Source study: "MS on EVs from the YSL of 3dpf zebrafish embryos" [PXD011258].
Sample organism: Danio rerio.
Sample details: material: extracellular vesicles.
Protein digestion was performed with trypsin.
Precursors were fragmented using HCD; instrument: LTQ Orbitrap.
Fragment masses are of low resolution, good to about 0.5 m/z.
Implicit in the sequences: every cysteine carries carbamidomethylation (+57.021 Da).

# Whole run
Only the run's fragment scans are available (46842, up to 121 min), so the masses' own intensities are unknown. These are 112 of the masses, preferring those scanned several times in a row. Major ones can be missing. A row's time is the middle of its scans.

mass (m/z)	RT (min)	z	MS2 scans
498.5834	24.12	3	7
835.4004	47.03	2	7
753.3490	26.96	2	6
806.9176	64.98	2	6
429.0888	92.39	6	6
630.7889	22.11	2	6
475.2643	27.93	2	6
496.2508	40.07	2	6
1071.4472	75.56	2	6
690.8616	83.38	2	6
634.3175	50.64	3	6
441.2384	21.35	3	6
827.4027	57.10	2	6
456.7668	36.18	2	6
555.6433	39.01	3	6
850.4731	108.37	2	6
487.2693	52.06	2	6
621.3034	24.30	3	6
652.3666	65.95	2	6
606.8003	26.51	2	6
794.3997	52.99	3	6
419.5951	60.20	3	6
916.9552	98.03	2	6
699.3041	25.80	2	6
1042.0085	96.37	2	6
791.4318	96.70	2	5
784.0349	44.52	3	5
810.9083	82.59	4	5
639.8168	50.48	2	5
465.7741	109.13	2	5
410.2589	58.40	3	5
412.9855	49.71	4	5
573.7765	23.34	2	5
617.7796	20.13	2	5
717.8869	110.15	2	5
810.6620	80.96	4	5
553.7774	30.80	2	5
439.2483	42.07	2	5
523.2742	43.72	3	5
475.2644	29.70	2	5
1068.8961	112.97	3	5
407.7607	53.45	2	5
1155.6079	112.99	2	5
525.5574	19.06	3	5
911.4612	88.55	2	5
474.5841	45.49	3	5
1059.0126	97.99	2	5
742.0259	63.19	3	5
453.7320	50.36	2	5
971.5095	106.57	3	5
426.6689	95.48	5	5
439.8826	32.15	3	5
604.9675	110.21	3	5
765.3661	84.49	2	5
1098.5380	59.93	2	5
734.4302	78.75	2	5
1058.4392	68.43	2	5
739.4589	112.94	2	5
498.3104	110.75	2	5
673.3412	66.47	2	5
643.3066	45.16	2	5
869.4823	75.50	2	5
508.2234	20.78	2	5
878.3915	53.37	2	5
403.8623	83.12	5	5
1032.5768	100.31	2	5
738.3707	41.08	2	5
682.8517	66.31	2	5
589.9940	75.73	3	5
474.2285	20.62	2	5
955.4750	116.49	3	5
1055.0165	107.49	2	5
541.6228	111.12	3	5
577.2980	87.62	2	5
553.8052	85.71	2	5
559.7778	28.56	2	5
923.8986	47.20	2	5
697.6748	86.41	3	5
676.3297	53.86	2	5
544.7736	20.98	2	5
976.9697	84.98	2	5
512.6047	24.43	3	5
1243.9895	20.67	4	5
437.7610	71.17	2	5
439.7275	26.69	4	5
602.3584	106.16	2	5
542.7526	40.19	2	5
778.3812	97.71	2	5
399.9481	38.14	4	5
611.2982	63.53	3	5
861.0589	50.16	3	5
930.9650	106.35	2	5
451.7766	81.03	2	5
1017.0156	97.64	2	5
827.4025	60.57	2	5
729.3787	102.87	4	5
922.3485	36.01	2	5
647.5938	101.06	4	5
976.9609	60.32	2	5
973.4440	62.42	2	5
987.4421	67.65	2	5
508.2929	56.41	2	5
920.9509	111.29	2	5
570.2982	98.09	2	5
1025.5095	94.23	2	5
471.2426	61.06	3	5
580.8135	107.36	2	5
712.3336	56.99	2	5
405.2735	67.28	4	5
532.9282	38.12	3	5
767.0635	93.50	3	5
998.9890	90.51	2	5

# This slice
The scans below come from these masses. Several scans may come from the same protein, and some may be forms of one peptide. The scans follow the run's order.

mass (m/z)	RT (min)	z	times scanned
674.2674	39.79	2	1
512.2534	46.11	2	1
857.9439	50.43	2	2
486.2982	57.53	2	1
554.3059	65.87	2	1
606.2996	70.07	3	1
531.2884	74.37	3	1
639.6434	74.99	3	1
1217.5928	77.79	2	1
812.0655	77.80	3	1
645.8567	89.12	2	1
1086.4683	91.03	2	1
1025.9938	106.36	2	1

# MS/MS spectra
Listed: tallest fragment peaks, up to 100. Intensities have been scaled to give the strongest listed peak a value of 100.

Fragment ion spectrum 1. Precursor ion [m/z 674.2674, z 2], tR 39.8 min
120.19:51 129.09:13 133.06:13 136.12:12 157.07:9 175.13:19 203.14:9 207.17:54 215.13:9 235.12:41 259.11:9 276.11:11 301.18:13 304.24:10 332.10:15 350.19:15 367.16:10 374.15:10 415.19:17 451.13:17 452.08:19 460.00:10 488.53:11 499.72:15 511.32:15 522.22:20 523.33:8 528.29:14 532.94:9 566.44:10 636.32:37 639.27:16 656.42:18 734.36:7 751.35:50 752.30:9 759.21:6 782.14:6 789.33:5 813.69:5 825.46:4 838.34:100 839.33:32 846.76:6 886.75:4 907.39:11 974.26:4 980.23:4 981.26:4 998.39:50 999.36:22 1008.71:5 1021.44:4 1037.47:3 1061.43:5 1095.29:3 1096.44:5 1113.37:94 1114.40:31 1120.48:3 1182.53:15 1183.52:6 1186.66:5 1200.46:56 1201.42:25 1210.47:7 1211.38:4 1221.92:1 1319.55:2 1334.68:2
Assigned peaks:
m/z 175.13: y1 +R
m/z 304.24: y2 +E
m/z 451.13: y3 +F
m/z 522.22: y4 +A
m/z 636.32: y5 +N
m/z 751.35: y6 +D
m/z 838.34: y7 +S
m/z 998.39: y8 +C
m/z 499.72: y8++
m/z 1113.37: y9 +D
m/z 1200.46: y10 +S
m/z 235.12: b2 +FS
m/z 350.19: b3 +D
m/z 157.07: y1-H2O
m/z 734.36: y6-NH3
m/z 367.16: y6-H2O++
m/z 1095.29: y9-H2O
m/z 1096.44: y9-NH3
m/z 1182.53: y10-H2O
m/z 332.10: b3-H2O
m/z 207.17: a2
m/z 523.33: y4 13C
m/z 752.30: y6 13C
m/z 839.33: y7 13C
m/z 999.36: y8 13C
m/z 1114.40: y9 13C
m/z 1201.42: y10 13C
Likeliest peptide: FSDCSDNAFER
Reliability: secure, 99%
Protein: Uncharacterized protein LOC570656 precursor (adam9b, A9JSX7)

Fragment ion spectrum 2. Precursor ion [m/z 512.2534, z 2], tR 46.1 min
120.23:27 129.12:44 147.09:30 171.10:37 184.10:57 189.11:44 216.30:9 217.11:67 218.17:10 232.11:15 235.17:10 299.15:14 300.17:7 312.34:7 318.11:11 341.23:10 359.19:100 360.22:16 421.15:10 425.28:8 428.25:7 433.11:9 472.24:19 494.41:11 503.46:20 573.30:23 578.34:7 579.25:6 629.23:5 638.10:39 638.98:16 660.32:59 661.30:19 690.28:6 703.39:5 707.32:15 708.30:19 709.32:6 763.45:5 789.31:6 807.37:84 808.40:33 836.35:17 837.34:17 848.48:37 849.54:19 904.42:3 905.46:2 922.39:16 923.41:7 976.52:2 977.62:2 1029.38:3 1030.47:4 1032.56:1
Assigned peaks:
m/z 147.09: y1 +K
m/z 359.19: y3 +PD
m/z 472.24: y4 +L
m/z 573.30: y5 +T
m/z 660.32: y6 +S
m/z 807.37: y7 +F
m/z 922.39: y8 +D
m/z 217.11: b2 +TD
m/z 129.12: y1-H2O
m/z 341.23: y3-H2O
m/z 789.31: y7-H2O
m/z 904.42: y8-H2O
m/z 433.11: b4-H2O
m/z 189.11: a2
m/z 503.46: p-H2O++
m/z 120.23: immonium F
m/z 360.22: y3 13C
m/z 661.30: y6 13C
m/z 808.40: y7 13C
m/z 923.41: y8 13C
Likeliest peptide: TDFSTLPDK
Reliability: secure, 99%
Protein: Alpha-1,4 glucan phosphorylase (pygma, Q503C7)

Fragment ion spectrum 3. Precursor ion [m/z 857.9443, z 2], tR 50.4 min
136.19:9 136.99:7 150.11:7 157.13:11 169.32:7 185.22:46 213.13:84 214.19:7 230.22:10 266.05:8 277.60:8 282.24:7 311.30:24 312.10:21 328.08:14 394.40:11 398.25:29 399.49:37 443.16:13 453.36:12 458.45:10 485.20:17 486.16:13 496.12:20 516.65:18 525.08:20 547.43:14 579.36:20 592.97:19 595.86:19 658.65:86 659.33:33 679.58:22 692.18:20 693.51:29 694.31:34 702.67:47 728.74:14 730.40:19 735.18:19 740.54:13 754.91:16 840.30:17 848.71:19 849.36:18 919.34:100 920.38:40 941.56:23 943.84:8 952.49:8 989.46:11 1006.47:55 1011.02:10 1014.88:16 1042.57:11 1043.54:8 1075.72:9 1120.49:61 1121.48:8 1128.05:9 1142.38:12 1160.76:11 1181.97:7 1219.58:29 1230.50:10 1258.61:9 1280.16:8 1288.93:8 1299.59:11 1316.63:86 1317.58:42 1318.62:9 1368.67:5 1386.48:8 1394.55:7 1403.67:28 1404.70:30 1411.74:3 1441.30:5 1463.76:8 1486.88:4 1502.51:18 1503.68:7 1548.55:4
Assigned peaks:
m/z 694.31: y6
m/z 919.34: y9 +PGA
m/z 1006.47: y10 +S
m/z 1120.49: y11 +N
m/z 1219.58: y12 +V
m/z 1316.63: y13 +P
m/z 658.65: y13++
m/z 1403.67: y14 +S
m/z 702.67: y14++
m/z 213.13: b2 +VL
m/z 989.46: y10-NH3
m/z 1299.59: y13-NH3
m/z 693.51: y14-H2O++
m/z 185.22: a2
m/z 920.38: y9 13C
m/z 1121.48: y11 13C
m/z 1317.58: y13 13C
m/z 1404.70: y14 13C
Likeliest peptide: VLVSPVNSPGATASCQK
Reliability: secure, 99%
Protein: General vesicular transport factor p115 (uso1, Q7ZW40)

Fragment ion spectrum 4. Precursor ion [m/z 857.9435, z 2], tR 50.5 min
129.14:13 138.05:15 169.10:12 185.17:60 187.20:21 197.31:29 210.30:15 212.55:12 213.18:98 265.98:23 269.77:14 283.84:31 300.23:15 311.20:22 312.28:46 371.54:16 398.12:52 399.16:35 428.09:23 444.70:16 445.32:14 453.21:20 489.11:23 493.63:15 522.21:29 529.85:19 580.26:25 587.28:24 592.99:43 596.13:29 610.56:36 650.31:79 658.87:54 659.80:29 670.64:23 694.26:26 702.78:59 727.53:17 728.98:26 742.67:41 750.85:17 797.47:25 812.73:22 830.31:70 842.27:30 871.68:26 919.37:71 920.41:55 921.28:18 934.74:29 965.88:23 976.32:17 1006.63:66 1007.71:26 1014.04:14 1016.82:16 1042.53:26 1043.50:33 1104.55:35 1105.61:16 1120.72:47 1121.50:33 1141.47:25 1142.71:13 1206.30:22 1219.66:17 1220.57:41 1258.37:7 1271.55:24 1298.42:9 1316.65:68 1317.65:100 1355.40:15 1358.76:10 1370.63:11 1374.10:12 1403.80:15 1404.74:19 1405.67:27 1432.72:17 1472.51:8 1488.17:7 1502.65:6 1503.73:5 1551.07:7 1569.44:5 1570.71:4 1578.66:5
The same precursor as scan 3 and at about the same time. The peaks in common include scan 3's y9, y10, y11, y12, y13, y13++, y14 and y14++.
Assigned peaks:
m/z 522.21: y4
m/z 694.26: y6 +TA
m/z 919.37: y9 +PGA
m/z 1006.63: y10 +S
m/z 1120.72: y11 +N
m/z 1219.66: y12 +V
m/z 610.56: y12++
m/z 1316.65: y13 +P
m/z 658.87: y13++
m/z 1403.80: y14 +S
m/z 702.78: y14++
m/z 1502.65: y15 +V
m/z 213.18: b2 +VL
m/z 312.28: b3 +V
m/z 129.14: y1-H2O
m/z 1104.55: b12-H2O
m/z 185.17: a2
m/z 1007.71: y10 13C
m/z 1503.73: y15 13C
Likeliest peptide: VLVSPVNSPGATASCQK
Reliability: secure, 99%
Protein: General vesicular transport factor p115 (uso1, Q7ZW40)

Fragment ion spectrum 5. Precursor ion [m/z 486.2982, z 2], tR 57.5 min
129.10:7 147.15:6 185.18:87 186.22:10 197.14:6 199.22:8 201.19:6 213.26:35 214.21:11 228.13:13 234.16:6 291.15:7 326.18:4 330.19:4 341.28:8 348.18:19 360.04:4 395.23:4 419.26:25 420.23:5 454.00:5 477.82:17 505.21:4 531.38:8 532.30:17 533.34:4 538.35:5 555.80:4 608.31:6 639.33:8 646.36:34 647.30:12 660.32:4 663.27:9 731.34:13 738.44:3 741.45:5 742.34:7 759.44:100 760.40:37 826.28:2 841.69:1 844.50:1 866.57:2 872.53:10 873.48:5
Assigned peaks:
m/z 147.15: y1 +K
m/z 291.15: y3 +SG
m/z 348.18: y4 +G
m/z 419.26: y5 +A
m/z 532.30: y6 +I
m/z 646.36: y7 +N
m/z 759.44: y8 +L
m/z 872.53: y9 +I
m/z 213.26: b2 +VI
m/z 326.18: b3 +L
m/z 129.10: y1-H2O
m/z 330.19: y4-H2O
m/z 741.45: y8-H2O
m/z 742.34: y8-NH3
m/z 185.18: a2
m/z 420.23: y5 13C
m/z 533.34: y6 13C
m/z 647.30: y7 13C
m/z 760.40: y8 13C
m/z 873.48: y9 13C
Likeliest peptide: VILNIAGSGK
Reliability: secure, 99%
Protein: Alpha-1,4 glucan phosphorylase (pygma, Q503C7)

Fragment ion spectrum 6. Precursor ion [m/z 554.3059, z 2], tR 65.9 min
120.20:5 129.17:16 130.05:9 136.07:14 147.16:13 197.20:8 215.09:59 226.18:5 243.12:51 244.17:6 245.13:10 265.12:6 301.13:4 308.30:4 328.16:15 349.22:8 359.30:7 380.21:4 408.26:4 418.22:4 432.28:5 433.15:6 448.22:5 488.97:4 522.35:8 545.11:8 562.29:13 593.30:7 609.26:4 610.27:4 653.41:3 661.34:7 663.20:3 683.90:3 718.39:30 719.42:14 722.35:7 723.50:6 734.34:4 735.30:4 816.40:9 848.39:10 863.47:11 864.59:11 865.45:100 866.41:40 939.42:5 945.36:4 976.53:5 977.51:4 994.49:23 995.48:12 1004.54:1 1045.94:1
Assigned peaks:
m/z 147.16: y1 +K
m/z 349.22: y3 +TT
m/z 448.22: y4 +V
m/z 562.29: y5 +N
m/z 661.34: y6 +V
m/z 718.39: y7 +G
m/z 865.45: y8 +F
m/z 433.15: y8++
m/z 994.49: y9 +E
m/z 243.12: b2 +IE
m/z 129.17: y1-H2O
m/z 848.39: y8-NH3
m/z 976.53: y9-H2O
m/z 215.09: a2
m/z 545.11: p-H2O++
m/z 120.20: immonium F
m/z 719.42: y7 13C
m/z 866.41: y8 13C
m/z 995.48: y9 13C
Likeliest peptide: IEFGVNVTTK
Reliability: secure, 99%
Protein: Bifunctional phosphoribosylaminoimidazole carboxylase/phosphoribosylaminoimidazole succinocarboxamide synthetase isoform X1 (paics, A0AB32TF25)

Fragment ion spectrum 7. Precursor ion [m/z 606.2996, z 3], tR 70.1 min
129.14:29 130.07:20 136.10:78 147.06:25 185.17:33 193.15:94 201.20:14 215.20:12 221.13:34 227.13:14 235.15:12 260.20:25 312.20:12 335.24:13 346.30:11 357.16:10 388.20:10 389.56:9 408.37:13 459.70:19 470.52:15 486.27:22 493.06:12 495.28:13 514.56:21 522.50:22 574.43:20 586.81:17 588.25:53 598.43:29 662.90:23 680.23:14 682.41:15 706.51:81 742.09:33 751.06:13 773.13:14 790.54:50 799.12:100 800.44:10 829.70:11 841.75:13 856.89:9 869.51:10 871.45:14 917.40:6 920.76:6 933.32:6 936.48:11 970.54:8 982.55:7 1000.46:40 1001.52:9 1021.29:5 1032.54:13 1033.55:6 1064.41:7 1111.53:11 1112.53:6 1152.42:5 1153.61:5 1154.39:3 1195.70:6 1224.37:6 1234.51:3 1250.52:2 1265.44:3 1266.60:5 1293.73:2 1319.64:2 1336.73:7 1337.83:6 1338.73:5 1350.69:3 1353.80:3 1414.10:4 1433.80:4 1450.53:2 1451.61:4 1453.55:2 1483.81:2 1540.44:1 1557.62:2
Assigned peaks:
m/z 147.06: y1 +K
m/z 260.20: y2 +L
m/z 486.27: y4 +PE
m/z 869.51: y7 +NRI
m/z 1032.54: y8 +Y
m/z 1195.70: y9 +Y
m/z 598.43: y9++
m/z 662.90: y10++ +E
m/z 706.51: y11++ +S
m/z 742.09: y12++ +A
m/z 495.28: y12+++
m/z 799.12: y13++ +N
m/z 221.13: b2 +GY
m/z 335.24: b3 +N
m/z 493.06: b5 +AS
m/z 1557.62: b13
m/z 129.14: y1-H2O
m/z 871.45: y14-H2O++
m/z 388.20: b4-H2O
m/z 193.15: a2
m/z 136.10: immonium Y
m/z 1033.55: y8 13C
Likeliest peptide: GYNASEYYNRIPELK
Reliability: secure, 99%
Protein: Alpha-1,4 glucan phosphorylase (pygma, Q503C7)

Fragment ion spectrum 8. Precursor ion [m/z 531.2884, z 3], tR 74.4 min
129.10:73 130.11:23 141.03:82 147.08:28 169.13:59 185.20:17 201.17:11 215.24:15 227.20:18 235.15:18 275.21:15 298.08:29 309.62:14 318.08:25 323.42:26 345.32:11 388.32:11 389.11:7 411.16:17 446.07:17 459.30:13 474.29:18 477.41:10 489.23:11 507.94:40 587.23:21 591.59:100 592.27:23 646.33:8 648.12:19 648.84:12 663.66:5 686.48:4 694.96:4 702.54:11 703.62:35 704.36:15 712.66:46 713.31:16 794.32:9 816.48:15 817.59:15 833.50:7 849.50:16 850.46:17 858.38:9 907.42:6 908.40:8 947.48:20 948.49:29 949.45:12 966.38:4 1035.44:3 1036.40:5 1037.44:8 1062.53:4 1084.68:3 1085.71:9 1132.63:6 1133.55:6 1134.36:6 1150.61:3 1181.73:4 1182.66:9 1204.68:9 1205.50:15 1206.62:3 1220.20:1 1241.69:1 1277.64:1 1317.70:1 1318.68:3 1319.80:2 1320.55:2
Assigned peaks:
m/z 147.08: y1 +K
m/z 275.21: y2 +K
m/z 388.32: y3 +L
m/z 459.30: y4 +A
m/z 816.48: y7 +DIE
m/z 947.48: y8 +M
m/z 474.29: y8++
m/z 1084.68: y9 +H
m/z 1181.73: y10 +P
m/z 591.59: y10++
m/z 648.12: y11++ +L
m/z 712.66: y12++ +E
m/z 169.13: b2 +[Delta:H(2)C(2)]-AA
m/z 298.08: b3 +E
m/z 411.16: b4 +L
m/z 323.42: b6++ +PH
m/z 446.07: b8++ +MD
m/z 1317.70: b12
m/z 129.10: y1-H2O
m/z 141.03: a2
Likeliest peptide: [Delta:H(2)C(2)]-AAELPHMDIEALKK
Reliability: probable, 85%
Protein: Large ribosomal subunit protein uL1 (rpl10a, Q6PC69)

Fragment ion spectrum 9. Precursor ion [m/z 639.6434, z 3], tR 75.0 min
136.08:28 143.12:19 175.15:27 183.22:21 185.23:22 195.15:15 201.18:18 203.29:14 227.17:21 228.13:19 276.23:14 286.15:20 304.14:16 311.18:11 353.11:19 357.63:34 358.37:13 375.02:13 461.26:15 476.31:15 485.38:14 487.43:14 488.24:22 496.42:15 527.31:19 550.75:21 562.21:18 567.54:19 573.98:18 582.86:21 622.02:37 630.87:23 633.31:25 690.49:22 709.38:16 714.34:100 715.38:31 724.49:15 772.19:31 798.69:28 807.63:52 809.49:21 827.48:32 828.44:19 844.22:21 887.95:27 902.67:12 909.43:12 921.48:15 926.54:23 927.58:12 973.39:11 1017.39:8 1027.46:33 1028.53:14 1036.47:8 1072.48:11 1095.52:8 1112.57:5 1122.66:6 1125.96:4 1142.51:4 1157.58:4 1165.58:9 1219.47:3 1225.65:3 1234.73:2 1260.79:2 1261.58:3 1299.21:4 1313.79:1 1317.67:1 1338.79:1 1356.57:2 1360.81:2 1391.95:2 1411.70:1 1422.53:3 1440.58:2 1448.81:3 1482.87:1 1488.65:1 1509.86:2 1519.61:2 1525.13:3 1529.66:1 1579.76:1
Assigned peaks:
m/z 175.15: y1 +R
m/z 304.14: y2 +E
m/z 488.24: y4 +AL
m/z 714.34: y6 +PE
m/z 357.63: y6++
m/z 827.48: y7 +L
m/z 926.54: y8 +V
m/z 1027.46: y9 +T
m/z 582.86: y10++ +H
m/z 690.49: y12++ +TN
m/z 772.19: y13++ +Y
m/z 375.02: b3 +[Acetyl]-TCA
m/z 496.42: b8++
m/z 809.49: y7-H2O
m/z 573.98: y10-H2O++
m/z 1261.58: y11-NH3
m/z 630.87: y11-H2O++
m/z 973.39: b8-H2O
m/z 487.43: b8-H2O++
m/z 1072.48: b9-H2O
m/z 286.15: y2-H2O or b2-H2O
m/z 807.63: y14++ or b14++
m/z 136.08: immonium Y
m/z 828.44: y7 13C
m/z 927.58: y8 13C
m/z 1028.53: y9 13C
Likeliest peptide: [Acetyl]-TCAYTNHTVLPEALER
Reliability: probable, 85%
Protein: Alpha-1,4 glucan phosphorylase (pygma, Q503C7)

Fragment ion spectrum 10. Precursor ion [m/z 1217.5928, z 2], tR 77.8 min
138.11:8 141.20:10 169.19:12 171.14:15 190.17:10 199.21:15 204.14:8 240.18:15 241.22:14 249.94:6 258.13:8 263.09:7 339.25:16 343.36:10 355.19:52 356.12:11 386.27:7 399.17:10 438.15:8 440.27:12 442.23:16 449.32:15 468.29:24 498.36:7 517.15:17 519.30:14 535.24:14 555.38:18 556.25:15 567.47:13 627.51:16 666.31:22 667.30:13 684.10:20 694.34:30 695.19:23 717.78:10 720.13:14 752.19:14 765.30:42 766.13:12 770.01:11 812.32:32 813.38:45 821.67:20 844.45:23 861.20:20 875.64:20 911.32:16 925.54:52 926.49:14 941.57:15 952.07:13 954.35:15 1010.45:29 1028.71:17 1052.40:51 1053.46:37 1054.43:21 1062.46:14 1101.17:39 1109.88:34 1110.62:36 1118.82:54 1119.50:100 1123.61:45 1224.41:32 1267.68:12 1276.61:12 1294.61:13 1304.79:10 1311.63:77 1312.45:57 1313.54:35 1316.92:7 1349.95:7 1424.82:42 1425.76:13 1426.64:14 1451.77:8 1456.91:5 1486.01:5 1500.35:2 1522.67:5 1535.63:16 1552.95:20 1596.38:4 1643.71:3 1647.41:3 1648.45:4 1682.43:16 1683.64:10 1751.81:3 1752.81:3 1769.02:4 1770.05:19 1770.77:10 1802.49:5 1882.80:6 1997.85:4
Assigned peaks:
m/z 449.32: y4
m/z 694.34: y7 +SGT
m/z 765.30: y8 +A
m/z 1052.40: y11 +GTE
m/z 1224.41: y13 +TA
m/z 1424.82: y15 +IS
m/z 941.57: y19++
m/z 1118.82: y23++
m/z 199.21: b2 +VV
m/z 438.15: b5 +PAA
m/z 666.31: b7 +DL
m/z 1010.45: b10 +SEQ
m/z 1535.63: y16-NH3
m/z 1751.81: y18-NH3
m/z 535.24: b6-H2O
m/z 1522.67: b16-H2O
m/z 171.14: a2
m/z 339.25: a4
m/z 1123.61: y12 or b11
m/z 1294.61: b13-NH3 or y14-NH3
m/z 1311.63: y14 or b13
m/z 667.30: b7 13C
m/z 766.13: y8 13C
m/z 1053.46: y11 13C
m/z 1425.76: y15 13C
m/z 1752.81: y18-NH3 13C
Likeliest peptide: VVPAADLSEQISTAGTEASGTGNMK
Reliability: secure, 99%
Protein: a variant or close relative of Alpha-1,4 glucan phosphorylase (pygma, Q503C7)

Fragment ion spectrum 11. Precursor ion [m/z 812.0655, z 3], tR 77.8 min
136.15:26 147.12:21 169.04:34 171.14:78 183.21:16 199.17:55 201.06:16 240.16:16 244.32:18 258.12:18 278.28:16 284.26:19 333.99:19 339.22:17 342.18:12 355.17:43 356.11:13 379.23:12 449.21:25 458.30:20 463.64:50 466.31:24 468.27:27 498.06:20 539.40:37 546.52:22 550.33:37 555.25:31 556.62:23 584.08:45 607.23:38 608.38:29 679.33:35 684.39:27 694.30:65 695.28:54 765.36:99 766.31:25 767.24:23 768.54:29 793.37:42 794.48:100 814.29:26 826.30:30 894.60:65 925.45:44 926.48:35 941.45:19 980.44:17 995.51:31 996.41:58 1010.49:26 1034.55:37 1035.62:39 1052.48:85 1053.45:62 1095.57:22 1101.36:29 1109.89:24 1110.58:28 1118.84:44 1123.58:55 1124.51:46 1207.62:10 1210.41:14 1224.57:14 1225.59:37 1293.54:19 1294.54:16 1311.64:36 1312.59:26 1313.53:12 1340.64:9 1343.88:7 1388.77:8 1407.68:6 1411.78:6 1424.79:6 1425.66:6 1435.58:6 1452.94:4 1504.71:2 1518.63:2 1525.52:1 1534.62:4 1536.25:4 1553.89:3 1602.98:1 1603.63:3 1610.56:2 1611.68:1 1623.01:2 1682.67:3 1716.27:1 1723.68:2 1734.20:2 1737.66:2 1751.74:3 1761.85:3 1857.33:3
Same neutral mass as scan 10, in a different charge state and at about the same time. Shared peaks include that scan's y4, y7, y8, y11, y13, y15, y19++ and y23++.
Assigned peaks:
m/z 147.12: y1 +K
m/z 449.21: y4 +GNM
m/z 550.33: y5 +T
m/z 607.23: y6 +G
m/z 694.30: y7 +S
m/z 765.36: y8 +A
m/z 894.60: y9 +E
m/z 995.51: y10 +T
m/z 1052.48: y11 +G
m/z 1224.57: y13 +TA
m/z 1311.64: y14 +S
m/z 1424.79: y15 +I
m/z 941.45: y19++
m/z 1034.55: y21++ +AD
m/z 1118.84: y23++ +PA
m/z 199.17: b2 +VV
m/z 1010.49: b10
m/z 1293.54: y14-H2O
m/z 1407.68: y15-NH3
m/z 1751.74: y18-NH3
m/z 171.14: a2
m/z 339.22: a4
m/z 1095.57: a11
m/z 1411.78: a15
m/z 278.28: y2 or b3-H2O
m/z 1123.58: b11 or y12
m/z 766.31: y8 13C
m/z 1053.45: y11 13C
m/z 1294.54: y14-H2O 13C
m/z 1312.59: y14 13C
m/z 1425.66: y15 13C
Likeliest peptide: VVPAADLSEQISTAGTEASGTGNMK
Reliability: secure, 99%
Protein: a variant or close relative of Alpha-1,4 glucan phosphorylase (pygma, Q503C7)

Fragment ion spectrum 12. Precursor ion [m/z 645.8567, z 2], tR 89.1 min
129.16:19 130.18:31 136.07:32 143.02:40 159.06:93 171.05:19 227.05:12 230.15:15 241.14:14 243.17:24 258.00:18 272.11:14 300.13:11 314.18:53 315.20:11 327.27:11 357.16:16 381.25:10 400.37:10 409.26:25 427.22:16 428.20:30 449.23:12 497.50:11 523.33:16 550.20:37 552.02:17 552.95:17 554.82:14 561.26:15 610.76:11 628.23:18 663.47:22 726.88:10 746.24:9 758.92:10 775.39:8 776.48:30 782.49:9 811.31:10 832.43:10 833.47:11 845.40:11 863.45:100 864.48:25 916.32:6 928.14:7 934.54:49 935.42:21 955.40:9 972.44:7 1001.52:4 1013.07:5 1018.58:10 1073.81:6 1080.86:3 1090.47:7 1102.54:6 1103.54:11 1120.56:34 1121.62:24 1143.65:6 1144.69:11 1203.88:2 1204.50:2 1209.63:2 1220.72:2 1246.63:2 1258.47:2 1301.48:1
Assigned peaks:
m/z 449.23: y4
m/z 550.20: y5 +T
m/z 663.47: y6 +L
m/z 776.48: y7 +L
m/z 863.45: y8 +S
m/z 934.54: y9 +A
m/z 1120.56: y10 +W
m/z 561.26: y10++
m/z 610.76: y11++ +V
m/z 171.05: b2 +AV
m/z 357.16: b3 +W
m/z 428.20: b4 +A
m/z 628.23: b6 +SL
m/z 1144.69: b11
m/z 129.16: y1-H2O
m/z 845.40: y8-H2O
m/z 1102.54: y10-H2O
m/z 1103.54: y10-NH3
m/z 143.02: a2
m/z 159.06: immonium W
m/z 864.48: y8 13C
m/z 935.42: y9 13C
m/z 1121.62: y10 13C
Likeliest peptide: AVWASLLTQSSK
Reliability: secure, 99%
Protein: UDP-glucose ceramide glucosyltransferase-like 1 (uggt2, E7F6G9)

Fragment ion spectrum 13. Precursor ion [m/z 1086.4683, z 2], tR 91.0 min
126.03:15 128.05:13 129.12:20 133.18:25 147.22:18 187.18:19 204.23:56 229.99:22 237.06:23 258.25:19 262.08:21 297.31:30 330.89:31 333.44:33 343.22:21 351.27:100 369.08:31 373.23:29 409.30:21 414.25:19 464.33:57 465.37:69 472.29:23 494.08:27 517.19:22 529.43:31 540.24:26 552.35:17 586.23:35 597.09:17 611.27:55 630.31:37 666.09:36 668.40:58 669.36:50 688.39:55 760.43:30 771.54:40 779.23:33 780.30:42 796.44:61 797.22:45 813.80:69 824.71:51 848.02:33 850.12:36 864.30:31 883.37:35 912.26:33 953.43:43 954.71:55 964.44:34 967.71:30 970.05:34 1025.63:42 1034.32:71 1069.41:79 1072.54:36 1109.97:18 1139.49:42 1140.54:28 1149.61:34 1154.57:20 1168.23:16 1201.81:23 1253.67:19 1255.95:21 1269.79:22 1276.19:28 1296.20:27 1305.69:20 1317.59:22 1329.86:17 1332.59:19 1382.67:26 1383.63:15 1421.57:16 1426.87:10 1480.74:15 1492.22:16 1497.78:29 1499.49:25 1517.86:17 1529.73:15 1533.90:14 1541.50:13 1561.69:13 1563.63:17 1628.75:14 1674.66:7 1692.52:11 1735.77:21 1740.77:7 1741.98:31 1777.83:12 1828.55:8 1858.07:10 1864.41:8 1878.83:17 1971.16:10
Assigned peaks:
m/z 147.22: y1 +K
m/z 204.23: y2 +G
m/z 351.27: y3 +F
m/z 464.33: y4 +L
m/z 611.27: y5 +F
m/z 668.40: y6 +G
m/z 796.44: y7 +Q
m/z 1139.49: y10 +DEV
m/z 1253.67: y11 +N
m/z 1382.67: y12 +E
m/z 1497.78: y13 +D
m/z 813.80: y14++ +E
m/z 1740.77: y15 +N
m/z 1561.69: b15
m/z 129.12: y1-H2O
m/z 187.18: y2-NH3
m/z 1480.74: y13-NH3
m/z 414.25: b5-H2O
m/z 1140.54: y10 13C
m/z 1383.63: y12 13C
Likeliest peptide: SAGTDNEDENDEVQGFLFGK
Reliability: secure, 99%
Protein: UDP-glucose ceramide glucosyltransferase-like 1 (uggt2, E7F6G9)

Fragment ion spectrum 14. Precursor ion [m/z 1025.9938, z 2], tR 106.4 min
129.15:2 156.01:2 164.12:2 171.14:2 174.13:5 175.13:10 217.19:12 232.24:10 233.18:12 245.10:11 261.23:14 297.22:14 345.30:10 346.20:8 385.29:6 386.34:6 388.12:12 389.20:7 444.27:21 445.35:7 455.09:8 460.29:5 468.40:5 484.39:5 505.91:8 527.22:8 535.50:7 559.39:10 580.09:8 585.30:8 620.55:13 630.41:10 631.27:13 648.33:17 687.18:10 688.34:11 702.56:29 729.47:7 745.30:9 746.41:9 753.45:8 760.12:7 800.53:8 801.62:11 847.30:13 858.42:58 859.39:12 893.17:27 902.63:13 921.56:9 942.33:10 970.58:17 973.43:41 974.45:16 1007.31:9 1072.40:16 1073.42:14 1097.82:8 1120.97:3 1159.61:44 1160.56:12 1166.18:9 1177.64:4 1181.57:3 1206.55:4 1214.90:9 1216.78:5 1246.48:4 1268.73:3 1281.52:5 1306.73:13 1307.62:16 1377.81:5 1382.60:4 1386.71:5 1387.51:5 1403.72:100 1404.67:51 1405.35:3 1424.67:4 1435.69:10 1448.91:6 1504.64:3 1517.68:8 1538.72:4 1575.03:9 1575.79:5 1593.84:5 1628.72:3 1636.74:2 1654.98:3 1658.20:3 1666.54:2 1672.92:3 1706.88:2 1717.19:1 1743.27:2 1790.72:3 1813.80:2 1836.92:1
Assigned peaks:
m/z 175.13: y1 +R
m/z 232.24: y2 +G
m/z 345.30: y3 +L
m/z 444.27: y4 +V
m/z 559.39: y5 +D
m/z 687.18: y7 +AG
m/z 801.62: y8 +N
m/z 858.42: y9 +G
m/z 973.43: y10 +D
m/z 1072.40: y11 +V
m/z 1159.61: y12 +S
m/z 1306.73: y13 +F
m/z 1403.72: y14 +P
m/z 702.56: y14++
m/z 1517.68: y15 +N
m/z 1575.03: y16 +G
m/z 1790.72: y18 +DT
m/z 261.23: b2 +IF
m/z 648.33: b6
m/z 745.30: b7 +P
m/z 1435.69: b14
m/z 1706.88: b17 +GDV
m/z 1386.71: y14-NH3
m/z 630.41: b6-H2O
m/z 631.27: b6-NH3
m/z 233.18: a2
m/z 445.35: y4 13C
m/z 859.39: y9 13C
m/z 974.45: y10 13C
m/z 1160.56: y12 13C
m/z 1387.51: y14-NH3 13C
m/z 1404.67: y14 13C
Likeliest peptide: IFDTGNPFSVDGNAGDVLGR
Reliability: secure, 99%
Protein: Uncharacterized protein LOC570656 precursor (adam9b, A9JSX7)

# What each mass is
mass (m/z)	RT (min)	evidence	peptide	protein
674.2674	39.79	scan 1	FSDCSDNAFER	adam9b
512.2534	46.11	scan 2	TDFSTLPDK	pygma
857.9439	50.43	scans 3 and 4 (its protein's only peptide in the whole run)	VLVSPVNSPGATASCQK	uso1 (rests on one peptide)
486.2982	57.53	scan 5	VILNIAGSGK	pygma
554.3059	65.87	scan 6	IEFGVNVTTK	paics
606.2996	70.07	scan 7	GYNASEYYNRIPELK	pygma
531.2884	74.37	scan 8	[Delta:H(2)C(2)]-AAELPHMDIEALKK	rpl10a
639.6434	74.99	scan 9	[Acetyl]-TCAYTNHTVLPEALER	pygma
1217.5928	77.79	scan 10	VVPAADLSEQISTAGTEASGTGNMK	a variant or close relative of pygma
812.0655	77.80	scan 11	VVPAADLSEQISTAGTEASGTGNMK	a variant or close relative of pygma
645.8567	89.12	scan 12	AVWASLLTQSSK	uggt2
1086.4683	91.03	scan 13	SAGTDNEDENDEVQGFLFGK	uggt2
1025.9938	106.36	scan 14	IFDTGNPFSVDGNAGDVLGR	adam9b

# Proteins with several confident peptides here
- Scans 1 and 14: 2 peptides of Uncharacterized protein LOC570656 precursor (adam9b, A9JSX7). These scans cover residues 255-274 and 371-381 of its 801 residues.
- Scans 2, 5, 7, 9, 10 and 11: 5 peptides of Alpha-1,4 glucan phosphorylase (pygma, Q503C7) or of its close relatives.
- Scans 12 and 13: 2 peptides of UDP-glucose ceramide glucosyltransferase-like 1 (uggt2, E7F6G9). These scans cover residues 245-264 and 783-794 of its 1527 residues.